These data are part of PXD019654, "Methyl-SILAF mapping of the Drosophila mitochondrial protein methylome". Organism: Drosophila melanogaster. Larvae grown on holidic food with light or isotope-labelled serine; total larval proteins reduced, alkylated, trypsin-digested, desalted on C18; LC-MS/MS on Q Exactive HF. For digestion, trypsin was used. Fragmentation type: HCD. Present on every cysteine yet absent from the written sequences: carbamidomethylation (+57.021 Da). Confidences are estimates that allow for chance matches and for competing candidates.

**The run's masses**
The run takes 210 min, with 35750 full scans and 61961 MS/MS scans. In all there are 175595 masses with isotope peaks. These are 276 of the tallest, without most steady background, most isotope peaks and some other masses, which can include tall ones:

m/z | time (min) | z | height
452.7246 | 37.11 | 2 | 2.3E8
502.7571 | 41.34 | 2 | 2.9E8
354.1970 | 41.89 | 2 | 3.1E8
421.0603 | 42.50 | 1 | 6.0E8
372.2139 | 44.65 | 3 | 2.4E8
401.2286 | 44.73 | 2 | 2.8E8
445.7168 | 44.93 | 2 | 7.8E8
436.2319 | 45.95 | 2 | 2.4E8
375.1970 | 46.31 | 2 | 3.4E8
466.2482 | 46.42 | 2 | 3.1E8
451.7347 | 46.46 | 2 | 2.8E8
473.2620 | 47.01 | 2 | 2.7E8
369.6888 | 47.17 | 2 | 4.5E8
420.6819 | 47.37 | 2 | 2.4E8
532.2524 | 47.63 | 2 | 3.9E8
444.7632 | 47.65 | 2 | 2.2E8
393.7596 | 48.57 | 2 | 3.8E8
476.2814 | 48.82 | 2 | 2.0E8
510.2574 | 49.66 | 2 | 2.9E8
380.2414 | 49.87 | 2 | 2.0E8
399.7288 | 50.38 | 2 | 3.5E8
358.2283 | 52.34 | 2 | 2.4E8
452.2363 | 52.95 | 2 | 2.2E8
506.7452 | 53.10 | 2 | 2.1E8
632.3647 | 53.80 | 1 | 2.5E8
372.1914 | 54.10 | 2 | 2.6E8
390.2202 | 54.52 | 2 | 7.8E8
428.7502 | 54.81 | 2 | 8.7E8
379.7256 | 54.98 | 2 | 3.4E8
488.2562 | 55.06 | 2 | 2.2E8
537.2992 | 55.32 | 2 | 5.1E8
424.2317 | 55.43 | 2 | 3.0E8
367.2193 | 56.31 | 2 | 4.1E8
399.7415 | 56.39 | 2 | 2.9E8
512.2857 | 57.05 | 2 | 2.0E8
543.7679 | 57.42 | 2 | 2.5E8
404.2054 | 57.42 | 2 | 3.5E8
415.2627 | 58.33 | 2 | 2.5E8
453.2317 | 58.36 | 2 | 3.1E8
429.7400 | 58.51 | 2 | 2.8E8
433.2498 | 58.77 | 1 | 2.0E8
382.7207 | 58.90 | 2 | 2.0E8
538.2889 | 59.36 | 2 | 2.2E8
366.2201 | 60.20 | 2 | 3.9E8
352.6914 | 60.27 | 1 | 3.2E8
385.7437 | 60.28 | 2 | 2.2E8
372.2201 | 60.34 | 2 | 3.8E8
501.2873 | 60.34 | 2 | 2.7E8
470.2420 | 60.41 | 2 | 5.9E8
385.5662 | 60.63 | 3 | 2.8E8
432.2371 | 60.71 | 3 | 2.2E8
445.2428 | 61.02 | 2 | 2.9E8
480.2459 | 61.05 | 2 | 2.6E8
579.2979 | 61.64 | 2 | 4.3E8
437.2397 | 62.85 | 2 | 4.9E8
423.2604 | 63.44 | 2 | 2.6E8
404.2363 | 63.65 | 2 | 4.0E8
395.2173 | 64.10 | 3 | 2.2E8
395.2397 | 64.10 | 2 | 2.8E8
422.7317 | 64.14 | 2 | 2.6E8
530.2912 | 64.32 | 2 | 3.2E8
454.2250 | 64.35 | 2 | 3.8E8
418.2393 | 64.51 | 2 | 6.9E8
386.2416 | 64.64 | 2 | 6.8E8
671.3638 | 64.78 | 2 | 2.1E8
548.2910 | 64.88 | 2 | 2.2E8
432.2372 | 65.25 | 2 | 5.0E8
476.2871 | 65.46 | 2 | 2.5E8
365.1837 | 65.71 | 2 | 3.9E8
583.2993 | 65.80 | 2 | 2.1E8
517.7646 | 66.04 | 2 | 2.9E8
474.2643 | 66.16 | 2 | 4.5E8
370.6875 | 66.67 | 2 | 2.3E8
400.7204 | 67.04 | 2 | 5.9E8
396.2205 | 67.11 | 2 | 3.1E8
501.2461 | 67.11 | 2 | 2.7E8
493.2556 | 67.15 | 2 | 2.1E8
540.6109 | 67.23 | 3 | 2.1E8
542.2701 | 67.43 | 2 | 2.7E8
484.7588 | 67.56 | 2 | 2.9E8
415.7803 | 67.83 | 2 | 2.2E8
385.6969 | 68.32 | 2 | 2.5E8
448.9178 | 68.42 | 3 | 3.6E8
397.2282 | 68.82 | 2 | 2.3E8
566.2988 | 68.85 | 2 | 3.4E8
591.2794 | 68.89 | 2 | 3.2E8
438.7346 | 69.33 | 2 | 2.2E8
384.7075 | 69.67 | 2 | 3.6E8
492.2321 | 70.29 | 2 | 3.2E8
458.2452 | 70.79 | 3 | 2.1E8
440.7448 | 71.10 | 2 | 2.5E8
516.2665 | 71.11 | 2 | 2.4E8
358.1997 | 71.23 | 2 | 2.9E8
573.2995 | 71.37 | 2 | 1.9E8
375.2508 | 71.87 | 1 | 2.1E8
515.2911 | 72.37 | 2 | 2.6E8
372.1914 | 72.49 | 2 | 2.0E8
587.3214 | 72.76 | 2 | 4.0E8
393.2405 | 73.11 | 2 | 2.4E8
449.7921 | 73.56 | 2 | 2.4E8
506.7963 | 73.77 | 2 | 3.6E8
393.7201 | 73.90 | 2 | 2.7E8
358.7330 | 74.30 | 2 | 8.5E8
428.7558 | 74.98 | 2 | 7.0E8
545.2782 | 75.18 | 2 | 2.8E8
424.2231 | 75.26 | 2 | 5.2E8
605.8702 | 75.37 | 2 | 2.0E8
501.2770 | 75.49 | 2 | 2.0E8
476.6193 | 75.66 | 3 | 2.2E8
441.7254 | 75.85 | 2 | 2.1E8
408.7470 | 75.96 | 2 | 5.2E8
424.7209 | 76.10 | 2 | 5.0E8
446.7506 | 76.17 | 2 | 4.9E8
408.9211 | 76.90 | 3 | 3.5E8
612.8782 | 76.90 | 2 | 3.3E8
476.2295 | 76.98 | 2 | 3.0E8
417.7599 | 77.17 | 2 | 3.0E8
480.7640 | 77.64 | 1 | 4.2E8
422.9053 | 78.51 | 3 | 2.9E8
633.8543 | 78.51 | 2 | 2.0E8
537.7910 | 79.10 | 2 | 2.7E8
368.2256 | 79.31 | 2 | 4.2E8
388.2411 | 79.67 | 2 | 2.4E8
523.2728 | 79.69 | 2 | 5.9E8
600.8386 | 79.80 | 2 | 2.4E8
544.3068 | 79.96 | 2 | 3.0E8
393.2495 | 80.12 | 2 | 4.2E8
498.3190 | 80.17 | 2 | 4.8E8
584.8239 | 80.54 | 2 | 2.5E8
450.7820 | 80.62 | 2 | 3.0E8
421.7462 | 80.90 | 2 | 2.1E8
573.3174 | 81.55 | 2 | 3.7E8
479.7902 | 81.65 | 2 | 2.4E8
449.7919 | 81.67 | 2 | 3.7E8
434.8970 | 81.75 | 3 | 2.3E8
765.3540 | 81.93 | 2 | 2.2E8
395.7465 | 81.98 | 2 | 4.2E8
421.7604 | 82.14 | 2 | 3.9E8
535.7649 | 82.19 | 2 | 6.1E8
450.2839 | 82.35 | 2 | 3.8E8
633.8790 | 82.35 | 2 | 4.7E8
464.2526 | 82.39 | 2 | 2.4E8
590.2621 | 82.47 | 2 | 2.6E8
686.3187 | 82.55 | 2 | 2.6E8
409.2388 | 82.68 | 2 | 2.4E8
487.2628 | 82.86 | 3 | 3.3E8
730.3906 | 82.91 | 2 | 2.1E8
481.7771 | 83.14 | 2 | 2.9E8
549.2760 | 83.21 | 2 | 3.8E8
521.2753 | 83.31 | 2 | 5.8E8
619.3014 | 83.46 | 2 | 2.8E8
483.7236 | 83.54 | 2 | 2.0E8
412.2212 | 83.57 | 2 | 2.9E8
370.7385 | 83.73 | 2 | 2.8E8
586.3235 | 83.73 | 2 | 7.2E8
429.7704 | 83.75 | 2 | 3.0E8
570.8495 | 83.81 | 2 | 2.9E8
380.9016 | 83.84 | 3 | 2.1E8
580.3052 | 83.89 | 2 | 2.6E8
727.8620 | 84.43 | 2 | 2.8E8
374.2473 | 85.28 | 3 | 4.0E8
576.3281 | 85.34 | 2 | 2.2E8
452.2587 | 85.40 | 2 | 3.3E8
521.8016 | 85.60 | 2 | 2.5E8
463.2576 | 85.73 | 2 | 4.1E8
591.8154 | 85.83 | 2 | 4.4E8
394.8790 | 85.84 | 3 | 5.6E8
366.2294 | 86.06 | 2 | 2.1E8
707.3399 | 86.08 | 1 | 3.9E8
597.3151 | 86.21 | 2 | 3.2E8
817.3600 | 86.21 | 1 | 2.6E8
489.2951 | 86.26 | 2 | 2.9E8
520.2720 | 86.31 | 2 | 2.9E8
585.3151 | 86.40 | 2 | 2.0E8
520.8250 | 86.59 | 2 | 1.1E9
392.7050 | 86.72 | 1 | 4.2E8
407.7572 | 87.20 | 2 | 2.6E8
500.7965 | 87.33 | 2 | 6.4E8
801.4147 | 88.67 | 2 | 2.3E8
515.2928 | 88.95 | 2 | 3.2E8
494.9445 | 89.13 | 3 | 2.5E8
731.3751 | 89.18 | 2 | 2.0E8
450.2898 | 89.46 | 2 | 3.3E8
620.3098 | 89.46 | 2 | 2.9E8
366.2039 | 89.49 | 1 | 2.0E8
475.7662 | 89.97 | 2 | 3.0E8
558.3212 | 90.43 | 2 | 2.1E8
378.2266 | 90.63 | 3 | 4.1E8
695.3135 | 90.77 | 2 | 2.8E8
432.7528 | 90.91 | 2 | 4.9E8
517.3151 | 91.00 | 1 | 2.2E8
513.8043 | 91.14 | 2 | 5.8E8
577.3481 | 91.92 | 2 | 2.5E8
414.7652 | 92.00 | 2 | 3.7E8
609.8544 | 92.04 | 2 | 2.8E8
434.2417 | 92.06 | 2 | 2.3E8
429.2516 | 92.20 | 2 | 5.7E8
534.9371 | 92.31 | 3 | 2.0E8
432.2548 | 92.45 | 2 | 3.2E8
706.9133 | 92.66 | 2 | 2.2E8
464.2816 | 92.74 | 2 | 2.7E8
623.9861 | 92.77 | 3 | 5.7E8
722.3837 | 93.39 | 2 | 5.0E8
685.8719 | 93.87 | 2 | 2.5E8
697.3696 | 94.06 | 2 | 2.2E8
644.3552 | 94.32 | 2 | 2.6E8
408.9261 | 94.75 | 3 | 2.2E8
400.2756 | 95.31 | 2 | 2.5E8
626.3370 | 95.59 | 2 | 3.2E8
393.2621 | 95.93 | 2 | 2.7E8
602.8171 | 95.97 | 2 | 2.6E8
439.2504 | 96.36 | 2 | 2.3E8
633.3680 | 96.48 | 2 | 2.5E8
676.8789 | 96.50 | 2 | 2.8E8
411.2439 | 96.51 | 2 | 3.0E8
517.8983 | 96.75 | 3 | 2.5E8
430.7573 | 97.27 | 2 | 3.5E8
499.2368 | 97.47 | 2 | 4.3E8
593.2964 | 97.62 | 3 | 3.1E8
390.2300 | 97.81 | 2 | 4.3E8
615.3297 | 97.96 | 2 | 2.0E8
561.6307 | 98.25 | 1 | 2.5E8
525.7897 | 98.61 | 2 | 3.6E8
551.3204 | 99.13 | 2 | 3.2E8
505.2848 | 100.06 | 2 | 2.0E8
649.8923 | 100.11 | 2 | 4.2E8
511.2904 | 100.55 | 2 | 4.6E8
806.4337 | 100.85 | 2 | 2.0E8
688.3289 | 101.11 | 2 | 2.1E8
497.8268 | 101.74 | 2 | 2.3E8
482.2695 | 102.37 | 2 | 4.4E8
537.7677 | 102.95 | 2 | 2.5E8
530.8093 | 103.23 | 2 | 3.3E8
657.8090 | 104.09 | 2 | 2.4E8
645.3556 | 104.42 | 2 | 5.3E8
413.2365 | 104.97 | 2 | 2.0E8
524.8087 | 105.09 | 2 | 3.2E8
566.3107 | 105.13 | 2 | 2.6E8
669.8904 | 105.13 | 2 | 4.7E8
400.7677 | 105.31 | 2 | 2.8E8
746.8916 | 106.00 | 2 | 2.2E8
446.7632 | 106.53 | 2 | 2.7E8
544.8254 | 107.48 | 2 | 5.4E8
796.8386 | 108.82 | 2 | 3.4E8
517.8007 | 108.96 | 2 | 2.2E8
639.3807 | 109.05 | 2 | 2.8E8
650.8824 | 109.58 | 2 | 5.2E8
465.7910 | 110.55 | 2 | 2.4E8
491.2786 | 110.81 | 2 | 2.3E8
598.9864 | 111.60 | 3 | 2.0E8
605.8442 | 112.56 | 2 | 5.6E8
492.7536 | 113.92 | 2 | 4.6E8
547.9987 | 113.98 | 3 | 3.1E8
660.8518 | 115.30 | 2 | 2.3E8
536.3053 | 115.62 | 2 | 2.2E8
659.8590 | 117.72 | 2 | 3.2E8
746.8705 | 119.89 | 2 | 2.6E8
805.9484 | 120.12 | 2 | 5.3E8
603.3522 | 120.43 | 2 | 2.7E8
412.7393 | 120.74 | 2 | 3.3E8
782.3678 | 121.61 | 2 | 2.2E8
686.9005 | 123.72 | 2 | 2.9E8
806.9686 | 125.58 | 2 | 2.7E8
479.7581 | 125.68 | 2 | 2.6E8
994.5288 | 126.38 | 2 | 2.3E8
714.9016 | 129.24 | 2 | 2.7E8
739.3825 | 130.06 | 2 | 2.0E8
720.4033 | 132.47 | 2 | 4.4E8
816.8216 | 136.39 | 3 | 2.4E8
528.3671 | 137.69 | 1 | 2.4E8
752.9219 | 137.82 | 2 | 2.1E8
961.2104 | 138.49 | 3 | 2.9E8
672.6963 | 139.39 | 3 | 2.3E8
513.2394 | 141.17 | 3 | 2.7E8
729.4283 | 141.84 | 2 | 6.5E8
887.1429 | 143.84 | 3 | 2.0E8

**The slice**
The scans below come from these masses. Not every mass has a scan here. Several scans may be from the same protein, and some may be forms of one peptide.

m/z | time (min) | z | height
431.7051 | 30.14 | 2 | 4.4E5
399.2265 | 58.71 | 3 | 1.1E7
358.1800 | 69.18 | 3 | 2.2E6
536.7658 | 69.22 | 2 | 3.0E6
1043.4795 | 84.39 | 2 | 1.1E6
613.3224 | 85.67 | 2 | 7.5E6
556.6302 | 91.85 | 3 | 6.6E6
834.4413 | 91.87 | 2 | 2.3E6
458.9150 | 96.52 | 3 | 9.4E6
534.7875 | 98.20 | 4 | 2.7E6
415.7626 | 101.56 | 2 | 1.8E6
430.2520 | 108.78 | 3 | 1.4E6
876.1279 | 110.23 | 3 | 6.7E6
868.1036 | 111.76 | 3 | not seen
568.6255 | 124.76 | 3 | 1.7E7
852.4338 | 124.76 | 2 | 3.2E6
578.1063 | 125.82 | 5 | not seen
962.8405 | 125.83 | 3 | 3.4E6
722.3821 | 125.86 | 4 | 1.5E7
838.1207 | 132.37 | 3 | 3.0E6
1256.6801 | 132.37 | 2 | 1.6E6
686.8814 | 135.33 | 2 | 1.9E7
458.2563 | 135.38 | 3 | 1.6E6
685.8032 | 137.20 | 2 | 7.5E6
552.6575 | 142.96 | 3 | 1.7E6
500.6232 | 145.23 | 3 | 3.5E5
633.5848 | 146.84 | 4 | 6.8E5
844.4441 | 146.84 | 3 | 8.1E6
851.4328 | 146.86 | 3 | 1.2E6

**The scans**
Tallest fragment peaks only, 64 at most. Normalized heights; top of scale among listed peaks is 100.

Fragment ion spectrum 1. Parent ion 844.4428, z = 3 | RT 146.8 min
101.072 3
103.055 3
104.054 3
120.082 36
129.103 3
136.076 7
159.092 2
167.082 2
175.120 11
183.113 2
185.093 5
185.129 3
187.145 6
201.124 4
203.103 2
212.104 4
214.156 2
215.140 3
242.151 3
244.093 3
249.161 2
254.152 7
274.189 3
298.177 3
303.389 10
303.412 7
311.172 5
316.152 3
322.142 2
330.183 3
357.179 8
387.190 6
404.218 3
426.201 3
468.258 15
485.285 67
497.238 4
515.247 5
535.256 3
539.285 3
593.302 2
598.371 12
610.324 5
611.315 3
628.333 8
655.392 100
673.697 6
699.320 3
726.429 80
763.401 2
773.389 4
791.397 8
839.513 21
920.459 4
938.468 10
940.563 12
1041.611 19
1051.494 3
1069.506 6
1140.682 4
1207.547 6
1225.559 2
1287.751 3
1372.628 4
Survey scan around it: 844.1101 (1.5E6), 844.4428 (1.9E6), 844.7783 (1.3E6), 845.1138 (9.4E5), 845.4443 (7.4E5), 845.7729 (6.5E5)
Explained peaks:
101.07: Q immonium
104.05: M immonium
120.08: F immonium
136.08: Y immonium
175.12: y(1)
183.11: int(SL-18)
185.09: int(TT-18)
185.13: int(LA)
187.15: int(TL-28)
201.12: int(SL)
203.10: int(TT)
212.10: int(PN)
214.16: int(QL-28)
215.14: int(TL)
242.15: int(QL)
244.09: int(DQ)
254.15: b(3)-18
274.19: y(2)
311.17: int(PNV)
316.15: int(SLD)
322.14: int(SSF)
357.18: int(LDQ)
387.19: b(4)
468.26: y(4)-17
485.29: y(4)
497.24: b(5)-18
515.25: b(5)
598.37: y(5)
610.32: b(6)-18
628.33: b(6)
655.39: y(6)
726.43: y(7)
763.40: a(7)
773.39: b(7)-18
791.40: b(7)
839.51: y(8)
920.46: b(8)-18
938.47: b(8)
940.56: y(9)
1041.61: y(10)
1051.49: b(9)-18
1069.51: b(9)
1140.68: y(11)
1225.56: b(11)-18
1287.75: y(12)
1372.63: b(12)-18
Matches:
1. ASLDQLYFMSSFVTTLAGIPNVR picked at isotope +1 [0.99]
Source protein: Aminomethyltransferase (Gcst, Q5BII9)

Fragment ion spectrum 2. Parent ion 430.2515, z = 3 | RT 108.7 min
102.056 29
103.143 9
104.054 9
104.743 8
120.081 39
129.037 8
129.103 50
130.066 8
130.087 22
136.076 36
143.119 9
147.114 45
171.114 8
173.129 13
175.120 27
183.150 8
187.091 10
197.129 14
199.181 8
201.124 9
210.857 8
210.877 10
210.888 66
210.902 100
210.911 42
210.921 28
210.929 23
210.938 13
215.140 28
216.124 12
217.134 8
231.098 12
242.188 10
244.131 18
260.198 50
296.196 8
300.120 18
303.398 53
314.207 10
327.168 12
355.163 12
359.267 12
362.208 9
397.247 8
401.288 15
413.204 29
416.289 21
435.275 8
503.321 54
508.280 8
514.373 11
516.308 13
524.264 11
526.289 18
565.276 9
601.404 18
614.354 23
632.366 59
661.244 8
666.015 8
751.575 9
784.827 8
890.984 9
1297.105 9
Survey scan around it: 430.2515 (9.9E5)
Explained peaks:
102.06: E immonium
129.10: y(1)-18
130.09: y(1)-17
147.11: y(1)
197.13: b(2)-18
215.14: b(2)
242.19: y(2)-18
244.13: int(SGV)
260.20: y(2)
296.20: int(SLL-18)
314.21: int(SLL)
359.27: y(3)
413.20: b(4)-18
416.29: y(4)
503.32: y(5)
526.29: b(5)-18
614.35: y(6)-18
632.37: y(6)
Matches:
1. LTESLLESGVLK [0.99]
Source protein: Aminomethyltransferase (Gcst, Q5BII9)

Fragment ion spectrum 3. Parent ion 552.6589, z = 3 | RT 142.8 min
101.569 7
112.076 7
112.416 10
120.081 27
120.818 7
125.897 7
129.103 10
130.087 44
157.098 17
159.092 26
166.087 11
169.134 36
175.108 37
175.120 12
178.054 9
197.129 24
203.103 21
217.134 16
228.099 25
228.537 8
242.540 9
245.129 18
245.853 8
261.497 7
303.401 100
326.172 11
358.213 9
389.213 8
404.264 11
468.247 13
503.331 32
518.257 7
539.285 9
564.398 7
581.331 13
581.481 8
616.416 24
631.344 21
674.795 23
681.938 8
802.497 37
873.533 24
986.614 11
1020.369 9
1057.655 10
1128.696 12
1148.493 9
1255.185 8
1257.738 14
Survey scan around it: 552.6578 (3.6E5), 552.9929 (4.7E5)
Explained peaks:
159.09: W immonium
175.11: a(2)
175.12: y(1)
203.10: b(2)
326.17: int(PVE)
404.26: y(3)
468.25: int(PVEAA)
503.33: y(4)
581.33: int(PVEAAL)
616.42: y(5)
802.50: y(6)
873.53: y(7)
986.61: y(8)
1057.66: y(9)
1128.70: y(10)
1257.74: y(11)
Matches:
1. TTPVEAALAWLVTKR [0.99]
Source protein: Aminomethyltransferase (Gcst, Q5BII9)

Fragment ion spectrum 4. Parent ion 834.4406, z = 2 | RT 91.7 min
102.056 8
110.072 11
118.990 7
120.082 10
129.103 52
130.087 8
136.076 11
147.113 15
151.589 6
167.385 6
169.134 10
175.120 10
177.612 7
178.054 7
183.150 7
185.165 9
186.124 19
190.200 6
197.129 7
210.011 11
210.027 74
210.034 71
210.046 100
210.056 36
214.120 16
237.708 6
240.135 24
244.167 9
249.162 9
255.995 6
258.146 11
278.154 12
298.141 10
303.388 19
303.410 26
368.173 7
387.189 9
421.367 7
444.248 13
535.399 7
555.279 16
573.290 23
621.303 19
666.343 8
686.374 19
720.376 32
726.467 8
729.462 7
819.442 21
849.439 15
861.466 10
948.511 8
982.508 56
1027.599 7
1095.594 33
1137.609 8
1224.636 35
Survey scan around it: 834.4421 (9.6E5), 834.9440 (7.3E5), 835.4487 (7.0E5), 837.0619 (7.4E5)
Explained peaks:
102.06: E immonium
129.10: y(1)-18
130.09: y(1)-17
136.08: Y immonium
147.11: y(1)
278.15: y(2)
298.14: b(3)-18
387.19: int(EKE)
444.25: b(4)
555.28: b(5)-18
573.29: b(5)
621.30: y(6)
686.37: b(6)
720.38: y(7)
819.44: y(8)
849.44: b(7)
948.51: b(8)
982.51: y(9)
1095.59: y(10)
1224.64: y(11)
Matches:
1. VSEKELYVVSNAAMK [0.99]
Source protein: Aminomethyltransferase (Gcst, Q5BII9)

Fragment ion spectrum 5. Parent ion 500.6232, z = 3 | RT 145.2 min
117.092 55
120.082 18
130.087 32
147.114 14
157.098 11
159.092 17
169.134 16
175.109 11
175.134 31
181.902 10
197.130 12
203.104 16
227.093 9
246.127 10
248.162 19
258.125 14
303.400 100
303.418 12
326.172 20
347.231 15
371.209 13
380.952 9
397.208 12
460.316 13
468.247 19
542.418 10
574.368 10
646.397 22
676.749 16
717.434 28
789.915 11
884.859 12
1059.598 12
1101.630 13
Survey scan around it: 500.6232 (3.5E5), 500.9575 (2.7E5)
Relative to scan 3, the neutral mass is about 156.11 Da lighter. Recurring here: that scan's b(2). Shifted by that mass: that scan's y(3) to 248.16 (y(2) here), y(4) to 347.23 (y(3) here), y(5) to 460.32 (y(4) here), y(6) to 646.40 (y(5) here), y(7) to 717.43 (y(6) here).
Explained peaks:
130.09: y(1)-17
147.11: y(1)
159.09: W immonium
175.11: a(2)
203.10: b(2)
248.16: y(2)
326.17: int(PVE)
347.23: y(3)
371.21: int(LAW)
397.21: int(PVEA)
460.32: y(4)
468.25: int(PVEAA)
646.40: y(5)
717.43: y(6)
1101.63: y(10)
Matches:
1. TTPVEAALAWLVTK [0.99]
Source protein: Aminomethyltransferase (Gcst, Q5BII9)

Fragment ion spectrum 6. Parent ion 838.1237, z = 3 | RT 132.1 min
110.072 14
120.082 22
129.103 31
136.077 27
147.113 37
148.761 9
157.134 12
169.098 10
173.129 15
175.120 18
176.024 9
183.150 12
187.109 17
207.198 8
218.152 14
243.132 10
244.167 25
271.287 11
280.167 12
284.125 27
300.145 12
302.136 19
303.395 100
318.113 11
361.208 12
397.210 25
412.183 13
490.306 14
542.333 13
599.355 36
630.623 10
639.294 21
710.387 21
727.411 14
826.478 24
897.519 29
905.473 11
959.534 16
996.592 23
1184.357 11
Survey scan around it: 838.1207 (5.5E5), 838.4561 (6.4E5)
Explained peaks:
120.08: F immonium
129.10: y(1)-18
147.11: y(1)
169.10: int(PA)
187.11: a(2)
218.15: y(2)
284.13: b(3)-18
302.14: b(3)
397.21: b(4)-18
412.18: int(PADQ)
542.33: y(5)
599.36: y(6)
710.39: y(7)-17
727.41: y(7)
826.48: y(8)
897.52: y(9)
905.47: b(8)
996.59: y(10)
Matches:
1. DVSIEFLTPADQSLVAVQGPQVAK [0.90]
Source protein: Aminomethyltransferase (Gcst, Q5BII9)

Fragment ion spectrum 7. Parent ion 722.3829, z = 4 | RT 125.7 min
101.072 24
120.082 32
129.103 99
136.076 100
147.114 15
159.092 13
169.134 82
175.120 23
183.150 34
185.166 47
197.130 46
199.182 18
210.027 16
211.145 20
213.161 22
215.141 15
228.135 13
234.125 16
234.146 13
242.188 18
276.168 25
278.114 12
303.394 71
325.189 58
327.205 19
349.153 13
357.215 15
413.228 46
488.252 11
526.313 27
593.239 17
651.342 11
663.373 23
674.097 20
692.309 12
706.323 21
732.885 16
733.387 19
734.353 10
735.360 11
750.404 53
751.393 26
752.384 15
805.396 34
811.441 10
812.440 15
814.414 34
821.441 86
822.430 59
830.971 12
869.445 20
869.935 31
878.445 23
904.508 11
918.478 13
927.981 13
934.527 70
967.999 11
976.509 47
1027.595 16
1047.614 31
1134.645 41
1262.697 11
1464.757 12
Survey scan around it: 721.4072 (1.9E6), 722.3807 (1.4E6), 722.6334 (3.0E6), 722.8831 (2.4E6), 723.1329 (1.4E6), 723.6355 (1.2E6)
Explained peaks:
101.07: Q immonium
120.08: F immonium
136.08: Y immonium
169.13: int(PV-28)
175.12: y(1)
183.15: int(LP-28)
185.17: a(2)
197.13: int(PV)
211.15: int(LP)
213.16: b(2)
228.14: int(VQ)
276.17: y(2)
278.11: int(GGY)
325.19: int(PVQ)
327.21: b(3)
349.15: int(GGYA)
413.23: y(3)
488.25: int(PVQY)
526.31: y(4)
651.34: y(17)(3+)
663.37: y(5)
732.89: y(13)(2+)
733.39: y(13)(2+) iso1
734.35: b(7)-17
750.40: y(6)
805.40: b(8)-17
814.41: y(14)(2+)
821.44: y(7)
869.45: y(15)-18(2+)
869.94: y(15)-17(2+)
878.45: y(15)(2+)
918.48: b(9)-17
927.98: y(16)(2+)
934.53: y(8)
968.00: y(17)-17(2+)
976.51: y(17)(2+)
1047.61: y(9)
1134.65: y(10)
1262.70: y(11)
1464.76: y(13)
Matches:
1. IVNFGGYALPVQYSDQSIIASHLHTR [0.99]
Source protein: Aminomethyltransferase (Gcst, Q5BII9)

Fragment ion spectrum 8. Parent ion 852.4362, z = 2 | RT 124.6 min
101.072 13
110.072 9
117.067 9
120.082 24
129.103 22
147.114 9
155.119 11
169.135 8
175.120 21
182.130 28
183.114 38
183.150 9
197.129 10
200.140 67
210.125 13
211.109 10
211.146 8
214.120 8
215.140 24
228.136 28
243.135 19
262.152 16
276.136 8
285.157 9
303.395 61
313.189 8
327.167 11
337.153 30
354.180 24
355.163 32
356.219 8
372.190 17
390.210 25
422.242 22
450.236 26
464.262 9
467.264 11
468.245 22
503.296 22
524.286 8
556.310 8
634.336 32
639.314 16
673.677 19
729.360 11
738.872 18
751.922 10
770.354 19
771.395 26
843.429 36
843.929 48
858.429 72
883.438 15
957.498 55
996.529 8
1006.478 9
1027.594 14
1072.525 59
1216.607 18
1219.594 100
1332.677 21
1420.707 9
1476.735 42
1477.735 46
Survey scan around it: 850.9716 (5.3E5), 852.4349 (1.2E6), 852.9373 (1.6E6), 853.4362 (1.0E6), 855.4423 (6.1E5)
Explained peaks:
101.07: a(1)
110.07: H immonium
120.08: F immonium
175.12: y(1)
200.14: a(2)
210.13: b(2)-18
211.11: b(2)-17
228.14: b(2)
262.15: y(2)
285.16: b(3)
354.18: b(4)-18
355.16: b(4)-17
372.19: b(4)
390.21: y(3)
467.26: b(5)-18
468.25: b(5)-17
503.30: y(4)
634.34: y(5)
729.36: b(7)-18
738.87: y(13)(2+)
771.40: y(6)
843.43: p-18(2+)
843.93: p-17(2+)
858.43: y(7)
957.50: y(8)
1072.53: y(9)
1219.59: y(10)
1332.68: y(11)
1476.74: y(13)
1477.74: y(13) iso1
Matches:
1. QVGSIFDVSHMLQSR [0.99]
Source protein: Aminomethyltransferase (Gcst, Q5BII9)

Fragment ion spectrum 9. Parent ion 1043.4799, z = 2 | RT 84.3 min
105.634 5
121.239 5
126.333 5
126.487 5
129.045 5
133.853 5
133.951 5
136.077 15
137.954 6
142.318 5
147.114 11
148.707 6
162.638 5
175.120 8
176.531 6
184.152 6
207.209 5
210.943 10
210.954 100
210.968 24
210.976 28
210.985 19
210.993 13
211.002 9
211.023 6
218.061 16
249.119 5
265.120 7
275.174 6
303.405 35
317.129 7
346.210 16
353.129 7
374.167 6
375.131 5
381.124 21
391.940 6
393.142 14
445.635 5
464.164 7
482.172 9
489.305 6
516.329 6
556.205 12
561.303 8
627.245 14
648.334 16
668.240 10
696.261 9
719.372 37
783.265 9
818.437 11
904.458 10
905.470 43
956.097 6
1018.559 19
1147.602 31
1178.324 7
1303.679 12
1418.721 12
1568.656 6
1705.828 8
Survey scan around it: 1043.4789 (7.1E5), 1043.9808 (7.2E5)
Explained peaks:
136.08: Y immonium
147.11: y(1)
218.06: b(2)
265.12: int(YT)
275.17: y(2)
346.21: y(3)
353.13: a(3)
374.17: int(ASSQ)
381.12: b(3)
464.16: b(4)-18
482.17: b(4)
561.30: y(5)
648.33: y(6)
668.24: b(6)
719.37: y(7)
783.27: b(7)
818.44: y(8)
905.47: y(9)
1018.56: y(10)
1147.60: y(11)
1303.68: y(13)
1418.72: y(14)
1705.83: y(17)
Matches:
1. CGYTGEDGVEISVASSQAQK [0.99]
Source protein: Aminomethyltransferase (Gcst, Q5BII9)

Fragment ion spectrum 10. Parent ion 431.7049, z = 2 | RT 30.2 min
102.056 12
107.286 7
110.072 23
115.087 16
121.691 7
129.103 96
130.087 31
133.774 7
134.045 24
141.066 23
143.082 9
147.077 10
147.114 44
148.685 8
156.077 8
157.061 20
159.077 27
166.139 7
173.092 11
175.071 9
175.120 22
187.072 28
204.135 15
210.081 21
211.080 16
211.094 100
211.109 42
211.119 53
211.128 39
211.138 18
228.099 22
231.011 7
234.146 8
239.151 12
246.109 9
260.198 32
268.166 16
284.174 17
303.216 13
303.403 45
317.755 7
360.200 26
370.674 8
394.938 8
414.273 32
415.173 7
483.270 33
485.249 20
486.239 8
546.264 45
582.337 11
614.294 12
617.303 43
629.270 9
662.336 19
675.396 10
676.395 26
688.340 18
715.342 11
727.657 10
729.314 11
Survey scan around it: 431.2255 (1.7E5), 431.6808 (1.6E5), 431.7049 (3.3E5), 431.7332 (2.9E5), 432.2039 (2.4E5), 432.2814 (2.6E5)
Explained peaks:
102.06: E immonium
147.08: a(2)
157.06: b(2)-18
175.07: b(2)
175.12: y(1)
228.10: b(3)-18
246.11: b(3)
360.20: y(3)
546.26: y(5)
617.30: y(6)
688.34: y(7)
Matches:
1. SSAAGEGQR [0.99]
Source protein: Aminomethyltransferase (Gcst, Q5BII9)

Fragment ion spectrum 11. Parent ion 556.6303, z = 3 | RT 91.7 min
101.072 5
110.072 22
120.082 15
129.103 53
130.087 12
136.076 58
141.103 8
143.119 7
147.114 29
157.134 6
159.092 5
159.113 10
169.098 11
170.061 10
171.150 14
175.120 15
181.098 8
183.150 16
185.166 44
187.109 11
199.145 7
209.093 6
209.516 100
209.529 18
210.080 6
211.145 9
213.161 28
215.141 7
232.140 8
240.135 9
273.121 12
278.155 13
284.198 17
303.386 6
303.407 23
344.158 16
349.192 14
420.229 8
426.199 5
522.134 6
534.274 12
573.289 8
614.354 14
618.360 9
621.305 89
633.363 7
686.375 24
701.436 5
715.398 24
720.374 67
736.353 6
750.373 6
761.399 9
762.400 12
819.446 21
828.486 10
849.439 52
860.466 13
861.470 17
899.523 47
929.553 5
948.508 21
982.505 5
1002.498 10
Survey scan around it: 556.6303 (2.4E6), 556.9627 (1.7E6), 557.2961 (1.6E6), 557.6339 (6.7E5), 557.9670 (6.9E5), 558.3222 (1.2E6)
Same neutral mass as scan 4, in a different charge state and at about the same time. Recurring here: that scan's b(7), b(8), y(1), y(2), y(6), y(7), y(8) and y(9).
Explained peaks:
129.10: y(1)-18
130.09: y(1)-17
136.08: Y immonium
147.11: y(1)
159.11: a(2)
169.10: b(2)-18
171.15: int(VV-28)
187.11: b(2)
199.15: int(VV)
273.12: int(SNA)
278.16: y(2)
344.16: int(SNAA)
349.19: y(3)
420.23: y(4)
534.27: y(5)
573.29: b(5)
621.31: y(6)
686.38: b(6)
720.37: y(7)
819.45: y(8)
849.44: b(7)
948.51: b(8)
982.51: y(9)
Matches:
1. VSEKELYVVSNAAMK [0.99]
Source protein: Aminomethyltransferase (Gcst, Q5BII9)

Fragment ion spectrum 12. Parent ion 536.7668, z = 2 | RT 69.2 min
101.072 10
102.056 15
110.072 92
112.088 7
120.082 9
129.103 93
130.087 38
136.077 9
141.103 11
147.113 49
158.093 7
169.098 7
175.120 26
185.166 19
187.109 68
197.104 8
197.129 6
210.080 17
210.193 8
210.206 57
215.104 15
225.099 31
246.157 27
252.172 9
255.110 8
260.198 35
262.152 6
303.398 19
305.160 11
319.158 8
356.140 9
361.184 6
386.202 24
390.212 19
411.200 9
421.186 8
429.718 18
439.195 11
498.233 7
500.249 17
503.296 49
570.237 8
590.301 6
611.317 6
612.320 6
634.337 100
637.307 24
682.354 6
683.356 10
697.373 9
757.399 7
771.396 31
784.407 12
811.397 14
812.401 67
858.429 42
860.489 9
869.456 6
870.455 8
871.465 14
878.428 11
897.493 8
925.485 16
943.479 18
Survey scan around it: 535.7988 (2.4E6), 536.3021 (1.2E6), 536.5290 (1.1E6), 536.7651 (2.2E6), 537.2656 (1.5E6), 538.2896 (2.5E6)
Relative to scan 8, this peptide measures about 631.34 Da lighter. The peaks in common include that scan's y(1), y(2), y(3), y(4), y(5), y(6) and y(7).
Explained peaks:
101.07: Q immonium
110.07: H immonium
112.09: R-17 immonium
158.09: y(1)-17
175.12: y(1)
187.11: a(2)
215.10: b(2)
262.15: y(2)
356.14: int(SHM)
386.20: y(6)(2+)
390.21: y(3)
411.20: a(4)
421.19: b(4)-18
429.72: y(7)(2+)
439.20: b(4)
503.30: y(4)
570.24: b(5)
634.34: y(5)
771.40: y(6)
858.43: y(7)
Matches:
1. DVSHMLQSR [0.99]
Source protein: Aminomethyltransferase (Gcst, Q5BII9)

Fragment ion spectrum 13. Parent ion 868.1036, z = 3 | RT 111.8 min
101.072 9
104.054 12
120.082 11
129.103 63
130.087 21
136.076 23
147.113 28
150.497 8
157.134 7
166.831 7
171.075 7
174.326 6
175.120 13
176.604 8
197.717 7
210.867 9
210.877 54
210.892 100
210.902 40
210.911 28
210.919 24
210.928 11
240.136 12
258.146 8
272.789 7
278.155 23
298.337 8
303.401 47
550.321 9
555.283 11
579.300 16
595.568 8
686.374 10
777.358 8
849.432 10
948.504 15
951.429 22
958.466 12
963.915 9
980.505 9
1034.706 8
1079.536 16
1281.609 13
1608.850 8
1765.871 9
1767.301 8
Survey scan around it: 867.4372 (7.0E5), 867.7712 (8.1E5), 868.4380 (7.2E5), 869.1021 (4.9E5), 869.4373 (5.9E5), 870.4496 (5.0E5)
Explained peaks:
101.07: Q immonium
104.05: M immonium
129.10: y(1)-18
130.09: y(1)-17
136.08: Y immonium
147.11: y(1)
278.16: y(2)
555.28: b(5)-18
579.30: y(5)
686.37: b(6)
777.36: y(14)(2+)
849.43: b(7)
948.50: b(8)
951.43: y(8)
1079.54: y(9)
1281.61: y(11)
Matches:
1. VSEKELYVVSNAAMKEQDMGIMK picked at isotope +2 [0.90]
Source protein: Aminomethyltransferase (Gcst, Q5BII9)

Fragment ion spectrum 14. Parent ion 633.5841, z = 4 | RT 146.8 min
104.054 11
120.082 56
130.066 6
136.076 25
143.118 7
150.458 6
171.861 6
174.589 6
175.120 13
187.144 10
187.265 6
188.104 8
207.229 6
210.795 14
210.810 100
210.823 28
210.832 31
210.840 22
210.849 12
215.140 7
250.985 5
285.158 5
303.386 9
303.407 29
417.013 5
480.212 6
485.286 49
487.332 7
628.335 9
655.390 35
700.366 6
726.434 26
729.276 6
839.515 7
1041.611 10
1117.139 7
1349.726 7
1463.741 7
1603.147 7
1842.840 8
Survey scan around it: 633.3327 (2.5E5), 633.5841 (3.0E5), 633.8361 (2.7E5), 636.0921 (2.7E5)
Explained peaks:
104.05: M immonium
120.08: F immonium
136.08: Y immonium
175.12: y(1)
485.29: y(4)
628.34: b(6)
655.39: y(6)
726.43: y(7)
839.52: y(8)
1041.61: y(10)
Matches:
1. ASLDQLYFMSSFVTTLAGIPNVR picked at isotope +1 [0.90]
Source protein: Aminomethyltransferase (Gcst, Q5BII9)

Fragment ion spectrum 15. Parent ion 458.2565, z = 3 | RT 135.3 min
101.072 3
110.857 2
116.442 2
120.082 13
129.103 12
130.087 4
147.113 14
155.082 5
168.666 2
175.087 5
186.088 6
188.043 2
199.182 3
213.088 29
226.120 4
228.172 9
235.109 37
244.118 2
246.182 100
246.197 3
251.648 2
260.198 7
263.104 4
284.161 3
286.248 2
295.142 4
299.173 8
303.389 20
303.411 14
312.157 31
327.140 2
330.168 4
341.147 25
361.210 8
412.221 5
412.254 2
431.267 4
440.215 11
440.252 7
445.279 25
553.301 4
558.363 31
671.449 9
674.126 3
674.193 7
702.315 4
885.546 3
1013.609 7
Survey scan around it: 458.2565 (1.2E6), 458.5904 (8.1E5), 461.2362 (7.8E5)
Explained peaks:
101.07: Q immonium
120.08: F immonium
129.10: y(1)-18
130.09: y(1)-17
147.11: y(1)
226.12: int(PGA)
235.11: a(2)
260.20: y(2)
263.10: b(2)
299.17: int(LGQ)
341.15: int(PGAD)
412.25: int(ILGQ)
440.22: int(PGADV)
445.28: y(4)
553.30: int(PGADVI)
558.36: y(5)
671.45: y(6)
702.32: b(7)
885.55: y(8)
1013.61: y(10)
Matches:
1. DFPGADVILGQLK [0.99]
Source protein: Aminomethyltransferase (Gcst, Q5BII9)

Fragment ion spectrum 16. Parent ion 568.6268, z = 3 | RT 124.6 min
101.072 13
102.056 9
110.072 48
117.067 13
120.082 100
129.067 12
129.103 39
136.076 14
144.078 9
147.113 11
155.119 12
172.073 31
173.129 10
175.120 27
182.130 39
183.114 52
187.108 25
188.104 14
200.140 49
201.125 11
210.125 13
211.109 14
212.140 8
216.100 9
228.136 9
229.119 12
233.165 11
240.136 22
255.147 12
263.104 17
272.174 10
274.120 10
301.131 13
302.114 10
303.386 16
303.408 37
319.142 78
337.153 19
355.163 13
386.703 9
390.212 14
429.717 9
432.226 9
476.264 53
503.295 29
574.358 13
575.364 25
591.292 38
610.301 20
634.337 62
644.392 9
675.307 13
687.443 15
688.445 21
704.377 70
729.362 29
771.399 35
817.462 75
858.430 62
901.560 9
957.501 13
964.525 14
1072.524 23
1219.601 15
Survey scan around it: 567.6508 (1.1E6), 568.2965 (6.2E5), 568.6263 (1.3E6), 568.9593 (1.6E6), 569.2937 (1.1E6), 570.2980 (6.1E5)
Same neutral mass as scan 8, at another charge and at about the same time. Recurring here: scan 8's y(3), y(4), y(5), y(6), y(7), y(8), y(9) and y(10).
Explained peaks:
101.07: a(1)
110.07: H immonium
120.08: F immonium
175.12: y(1)
200.14: a(2)
210.13: b(2)-18
211.11: b(2)-17
228.14: b(2)
355.16: b(4)-17
390.21: y(3)
429.72: y(7)(2+)
503.30: y(4)
610.30: y(10)(2+)
634.34: y(5)
729.36: b(7)-18
771.40: y(6)
858.43: y(7)
957.50: y(8)
1072.52: y(9)
1219.60: y(10)
Matches:
1. QVGSIFDVSHMLQSR [0.99]
Source protein: Aminomethyltransferase (Gcst, Q5BII9)

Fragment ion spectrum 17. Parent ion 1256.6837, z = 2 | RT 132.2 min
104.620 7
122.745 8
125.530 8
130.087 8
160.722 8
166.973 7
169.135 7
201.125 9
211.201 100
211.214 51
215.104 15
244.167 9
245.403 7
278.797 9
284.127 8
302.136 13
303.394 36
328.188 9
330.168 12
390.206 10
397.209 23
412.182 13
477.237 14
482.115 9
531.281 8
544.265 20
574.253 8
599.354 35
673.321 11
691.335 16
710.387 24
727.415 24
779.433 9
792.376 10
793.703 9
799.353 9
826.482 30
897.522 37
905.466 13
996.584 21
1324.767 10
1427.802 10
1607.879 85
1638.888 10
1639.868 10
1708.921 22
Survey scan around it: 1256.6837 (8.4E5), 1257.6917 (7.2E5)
The same neutral mass as scan 6, in a different charge state and at about the same time. The peaks in common include scan 6's b(3), b(8), y(6), y(7), y(8), y(9) and y(10).
Explained peaks:
130.09: y(1)-17
201.13: y(2)-17
215.10: b(2)
284.13: b(3)-18
302.14: b(3)
330.17: int(SIE)
390.21: int(IEF)
397.21: b(4)-18
412.18: int(PADQ)
477.24: int(SIEF)
544.27: b(5)
599.35: y(6)
673.32: b(6)-18
691.34: b(6)
710.39: y(7)-17
727.42: y(7)
826.48: y(8)
897.52: y(9)
905.47: b(8)
996.58: y(10)
1324.77: y(13)
1607.88: y(16)
1708.92: y(17)
Matches:
1. DVSIEFLTPADQSLVAVQGPQVAK [0.90]
Source protein: Aminomethyltransferase (Gcst, Q5BII9)

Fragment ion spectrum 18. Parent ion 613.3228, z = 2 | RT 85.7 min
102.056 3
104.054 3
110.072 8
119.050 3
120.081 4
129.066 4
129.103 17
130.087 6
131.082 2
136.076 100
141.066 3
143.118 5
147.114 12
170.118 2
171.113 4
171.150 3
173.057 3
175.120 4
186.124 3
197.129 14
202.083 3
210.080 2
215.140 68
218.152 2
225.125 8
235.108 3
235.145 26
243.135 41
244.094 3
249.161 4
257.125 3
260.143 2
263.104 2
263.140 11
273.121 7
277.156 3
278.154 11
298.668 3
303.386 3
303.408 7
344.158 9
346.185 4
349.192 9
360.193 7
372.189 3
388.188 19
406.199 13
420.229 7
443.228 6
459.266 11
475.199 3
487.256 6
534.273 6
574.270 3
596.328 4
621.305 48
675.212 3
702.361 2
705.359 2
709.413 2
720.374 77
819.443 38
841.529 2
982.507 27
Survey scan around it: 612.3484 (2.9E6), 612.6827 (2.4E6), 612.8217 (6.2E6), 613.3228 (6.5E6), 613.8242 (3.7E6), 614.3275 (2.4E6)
Explained peaks:
102.06: a(1)
104.05: M immonium
129.10: y(1)-18
130.09: y(1)-17
136.08: Y immonium
147.11: y(1)
202.08: int(SN)
215.14: a(2)
225.13: b(2)-18
235.15: int(YV-28)
243.14: b(2)
249.16: int(LY-28)
257.13: int(NAA)
260.14: y(2)-18
263.14: int(YV)
273.12: int(SNA)
277.16: int(LY)
278.15: y(2)
344.16: int(SNAA)
349.19: y(3)
372.19: int(VSNA)
388.19: b(3)-18
406.20: b(3)
420.23: y(4)
487.26: b(4)-18
534.27: y(5)
621.31: y(6)
702.36: y(7)-18
720.37: y(7)
819.44: y(8)
982.51: y(9)
Matches:
1. ELYVVSNAAMK picked at isotope +1 [0.99]
Source protein: Aminomethyltransferase (Gcst, Q5BII9)

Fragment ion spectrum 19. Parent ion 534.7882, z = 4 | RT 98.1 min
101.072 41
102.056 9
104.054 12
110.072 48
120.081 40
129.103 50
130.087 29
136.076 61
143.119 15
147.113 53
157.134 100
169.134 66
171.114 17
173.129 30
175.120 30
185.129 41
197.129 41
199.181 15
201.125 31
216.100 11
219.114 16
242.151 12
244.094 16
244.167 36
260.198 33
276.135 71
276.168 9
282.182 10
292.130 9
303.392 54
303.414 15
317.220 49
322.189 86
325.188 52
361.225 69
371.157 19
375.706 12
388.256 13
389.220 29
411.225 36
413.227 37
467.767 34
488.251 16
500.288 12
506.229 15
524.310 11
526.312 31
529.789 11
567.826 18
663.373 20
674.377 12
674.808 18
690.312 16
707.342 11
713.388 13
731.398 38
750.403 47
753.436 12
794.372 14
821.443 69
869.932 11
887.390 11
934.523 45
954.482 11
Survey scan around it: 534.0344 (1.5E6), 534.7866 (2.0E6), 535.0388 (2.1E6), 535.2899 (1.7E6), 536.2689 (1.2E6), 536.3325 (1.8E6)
Compared with scan 7, the neutral mass is about 750.38 Da lighter. Recurring here: that scan's y(1), y(2), y(3), y(4), y(5), y(6), y(7) and y(8).
Explained peaks:
101.07: Q immonium
110.07: H immonium
136.08: Y immonium
157.13: a(2)
175.12: y(1)
185.13: b(2)
276.17: y(2)
282.18: b(3)
325.19: int(PVQ)
375.71: y(6)(2+)
411.23: y(7)(2+)
413.23: y(3)
467.77: y(8)(2+)
488.25: int(PVQY)
524.31: y(9)(2+)
526.31: y(4)
567.83: y(10)(2+)
663.37: y(5)
690.31: int(PVQYSD)
750.40: y(6)
821.44: y(7)
869.93: y(15)-17(2+)
934.52: y(8)
Matches:
1. ALPVQYSDQSIIASHLHTR [0.99]
Source protein: Aminomethyltransferase (Gcst, Q5BII9)

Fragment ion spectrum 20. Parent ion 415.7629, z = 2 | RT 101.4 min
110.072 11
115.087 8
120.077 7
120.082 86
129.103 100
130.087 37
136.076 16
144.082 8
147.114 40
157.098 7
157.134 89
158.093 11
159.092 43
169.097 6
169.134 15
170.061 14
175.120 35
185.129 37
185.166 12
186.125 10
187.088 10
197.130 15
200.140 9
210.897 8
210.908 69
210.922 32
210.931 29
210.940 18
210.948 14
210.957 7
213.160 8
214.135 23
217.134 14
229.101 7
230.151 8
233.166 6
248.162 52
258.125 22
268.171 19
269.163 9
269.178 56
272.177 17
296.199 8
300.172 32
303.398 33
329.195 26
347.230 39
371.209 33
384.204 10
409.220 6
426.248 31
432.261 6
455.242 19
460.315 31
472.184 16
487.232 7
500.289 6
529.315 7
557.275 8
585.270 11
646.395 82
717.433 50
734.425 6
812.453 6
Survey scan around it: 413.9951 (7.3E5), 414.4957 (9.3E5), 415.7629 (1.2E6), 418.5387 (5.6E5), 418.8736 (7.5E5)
Compared with scan 5, this peptide measures about 669.34 Da lighter. Recurring here: that scan's y(1), y(2), y(3), y(4), y(5) and y(6).
Explained peaks:
129.10: y(1)-18
130.09: y(1)-17
147.11: y(1)
157.13: a(2)
159.09: W immonium
185.13: b(2)
230.15: y(2)-18
248.16: y(2)
347.23: y(3)
371.21: b(3)
460.32: y(4)
500.29: int(WLVT)
646.40: y(5)
717.43: y(6)
Matches:
1. LAWLVTK [0.99]
Source protein: Aminomethyltransferase (Gcst, Q5BII9)

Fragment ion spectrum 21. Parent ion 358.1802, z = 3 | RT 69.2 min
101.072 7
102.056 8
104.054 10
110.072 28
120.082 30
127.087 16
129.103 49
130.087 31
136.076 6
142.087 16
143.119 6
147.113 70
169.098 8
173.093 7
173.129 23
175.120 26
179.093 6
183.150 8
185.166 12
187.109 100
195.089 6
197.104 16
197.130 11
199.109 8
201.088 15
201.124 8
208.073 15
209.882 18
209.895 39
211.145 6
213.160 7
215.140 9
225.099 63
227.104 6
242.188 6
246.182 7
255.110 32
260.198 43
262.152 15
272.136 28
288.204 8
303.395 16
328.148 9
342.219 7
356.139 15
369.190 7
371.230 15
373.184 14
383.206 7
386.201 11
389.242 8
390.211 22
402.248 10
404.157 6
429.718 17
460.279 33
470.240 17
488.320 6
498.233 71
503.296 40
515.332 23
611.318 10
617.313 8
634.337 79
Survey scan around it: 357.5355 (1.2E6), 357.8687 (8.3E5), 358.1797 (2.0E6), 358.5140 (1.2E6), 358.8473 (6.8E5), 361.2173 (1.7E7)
Same neutral mass as scan 12, in a different charge state and at about the same time. Shared peaks include that scan's y(1), y(2), y(3), y(4), y(5), y(6)(2+) and y(7)(2+).
Explained peaks:
101.07: Q immonium
104.05: M immonium
110.07: H immonium
175.12: y(1)
187.11: a(2)
262.15: y(2)
356.14: int(SHM)
373.18: y(3)-17
386.20: y(6)(2+)
390.21: y(3)
429.72: y(7)(2+)
503.30: y(4)
617.31: y(5)-17
634.34: y(5)
Matches:
1. DVSHMLQSR [0.99]
Source protein: Aminomethyltransferase (Gcst, Q5BII9)

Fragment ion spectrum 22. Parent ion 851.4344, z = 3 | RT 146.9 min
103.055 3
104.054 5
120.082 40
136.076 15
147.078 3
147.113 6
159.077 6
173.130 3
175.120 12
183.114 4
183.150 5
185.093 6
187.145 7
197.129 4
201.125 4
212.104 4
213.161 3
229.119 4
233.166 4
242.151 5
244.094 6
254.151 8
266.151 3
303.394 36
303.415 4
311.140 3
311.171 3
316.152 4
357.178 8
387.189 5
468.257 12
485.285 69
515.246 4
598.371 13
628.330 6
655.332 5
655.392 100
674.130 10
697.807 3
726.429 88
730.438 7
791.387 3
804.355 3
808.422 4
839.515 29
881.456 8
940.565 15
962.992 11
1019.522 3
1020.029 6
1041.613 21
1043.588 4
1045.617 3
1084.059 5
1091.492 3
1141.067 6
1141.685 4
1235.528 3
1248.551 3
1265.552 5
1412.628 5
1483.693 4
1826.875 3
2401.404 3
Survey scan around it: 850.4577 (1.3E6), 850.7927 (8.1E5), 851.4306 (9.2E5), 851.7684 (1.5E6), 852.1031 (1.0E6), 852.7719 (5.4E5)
Explained peaks: no assignments
Matches: unassigned

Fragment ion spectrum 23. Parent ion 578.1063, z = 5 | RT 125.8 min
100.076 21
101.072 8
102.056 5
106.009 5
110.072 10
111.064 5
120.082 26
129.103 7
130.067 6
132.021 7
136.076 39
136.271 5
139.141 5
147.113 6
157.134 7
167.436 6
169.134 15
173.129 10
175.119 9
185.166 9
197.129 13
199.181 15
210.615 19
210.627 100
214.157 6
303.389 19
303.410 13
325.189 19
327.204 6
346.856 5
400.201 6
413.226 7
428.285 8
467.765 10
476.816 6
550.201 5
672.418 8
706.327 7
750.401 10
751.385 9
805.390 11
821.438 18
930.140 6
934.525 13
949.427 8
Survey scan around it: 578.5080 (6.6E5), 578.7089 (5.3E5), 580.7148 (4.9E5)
Same neutral mass as scan 7, at another charge and at about the same time. Shared peaks include scan 7's b(3), y(1), y(3), y(6), y(7) and y(8).
Explained peaks:
101.07: Q immonium
110.07: H immonium
120.08: F immonium
136.08: Y immonium
175.12: y(1)
185.17: a(2)
325.19: int(PVQ)
327.20: b(3)
413.23: y(3)
467.77: y(8)(2+)
750.40: y(6)
751.39: b(7)
805.39: b(8)-17
821.44: y(7)
934.53: y(8)
Matches:
1. IVNFGGYALPVQYSDQSIIASHLHTR [0.90]
Source protein: Aminomethyltransferase (Gcst, Q5BII9)

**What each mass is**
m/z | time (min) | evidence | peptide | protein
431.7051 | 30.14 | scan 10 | SSAAGEGQR | Gcst
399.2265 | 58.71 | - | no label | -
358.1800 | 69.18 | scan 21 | DVSHMLQSR | Gcst
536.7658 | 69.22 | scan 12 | DVSHMLQSR | Gcst
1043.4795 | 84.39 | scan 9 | CGYTGEDGVEISVASSQAQK | Gcst
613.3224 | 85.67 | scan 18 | ELYVVSNAAMK picked at isotope +1 | Gcst
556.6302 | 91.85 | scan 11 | VSEKELYVVSNAAMK | Gcst
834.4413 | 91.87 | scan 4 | VSEKELYVVSNAAMK | Gcst
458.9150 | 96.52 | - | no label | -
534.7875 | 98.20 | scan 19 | ALPVQYSDQSIIASHLHTR | Gcst
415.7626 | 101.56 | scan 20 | LAWLVTK | Gcst
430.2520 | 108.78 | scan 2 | LTESLLESGVLK | Gcst
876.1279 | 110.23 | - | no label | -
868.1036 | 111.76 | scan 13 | VSEKELYVVSNAAMKEQDMGIMK picked at isotope +2 | Gcst
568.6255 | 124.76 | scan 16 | QVGSIFDVSHMLQSR | Gcst
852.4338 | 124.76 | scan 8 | QVGSIFDVSHMLQSR | Gcst
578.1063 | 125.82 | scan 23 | IVNFGGYALPVQYSDQSIIASHLHTR | Gcst
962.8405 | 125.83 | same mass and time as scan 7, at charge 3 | IVNFGGYALPVQYSDQSIIASHLHTR | Gcst
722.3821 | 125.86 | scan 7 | IVNFGGYALPVQYSDQSIIASHLHTR | Gcst
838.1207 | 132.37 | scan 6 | DVSIEFLTPADQSLVAVQGPQVAK | Gcst
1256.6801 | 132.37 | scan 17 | DVSIEFLTPADQSLVAVQGPQVAK | Gcst
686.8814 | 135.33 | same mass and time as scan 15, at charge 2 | DFPGADVILGQLK | Gcst
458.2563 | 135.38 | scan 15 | DFPGADVILGQLK | Gcst
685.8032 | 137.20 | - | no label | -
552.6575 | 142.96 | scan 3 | TTPVEAALAWLVTKR | Gcst
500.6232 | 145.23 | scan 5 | TTPVEAALAWLVTK | Gcst
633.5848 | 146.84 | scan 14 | ASLDQLYFMSSFVTTLAGIPNVR picked at isotope +1 | Gcst
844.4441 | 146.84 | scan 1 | ASLDQLYFMSSFVTTLAGIPNVR picked at isotope +1 | Gcst
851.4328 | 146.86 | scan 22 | no label | -

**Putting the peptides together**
- Scans 1, 2, 3, 4, 5, 6, 7, 8, 9, 10, 11, 12, 13, 14, 15, 16, 17, 18, 19, 20, 21 and 23: 16 peptides of Aminomethyltransferase (Gcst, Q5BII9). These scans cover residues 23-31, 45-85, 132-154, 166-189, 199-221, 225-256, 283-297 and 303-315 of its 409 residues.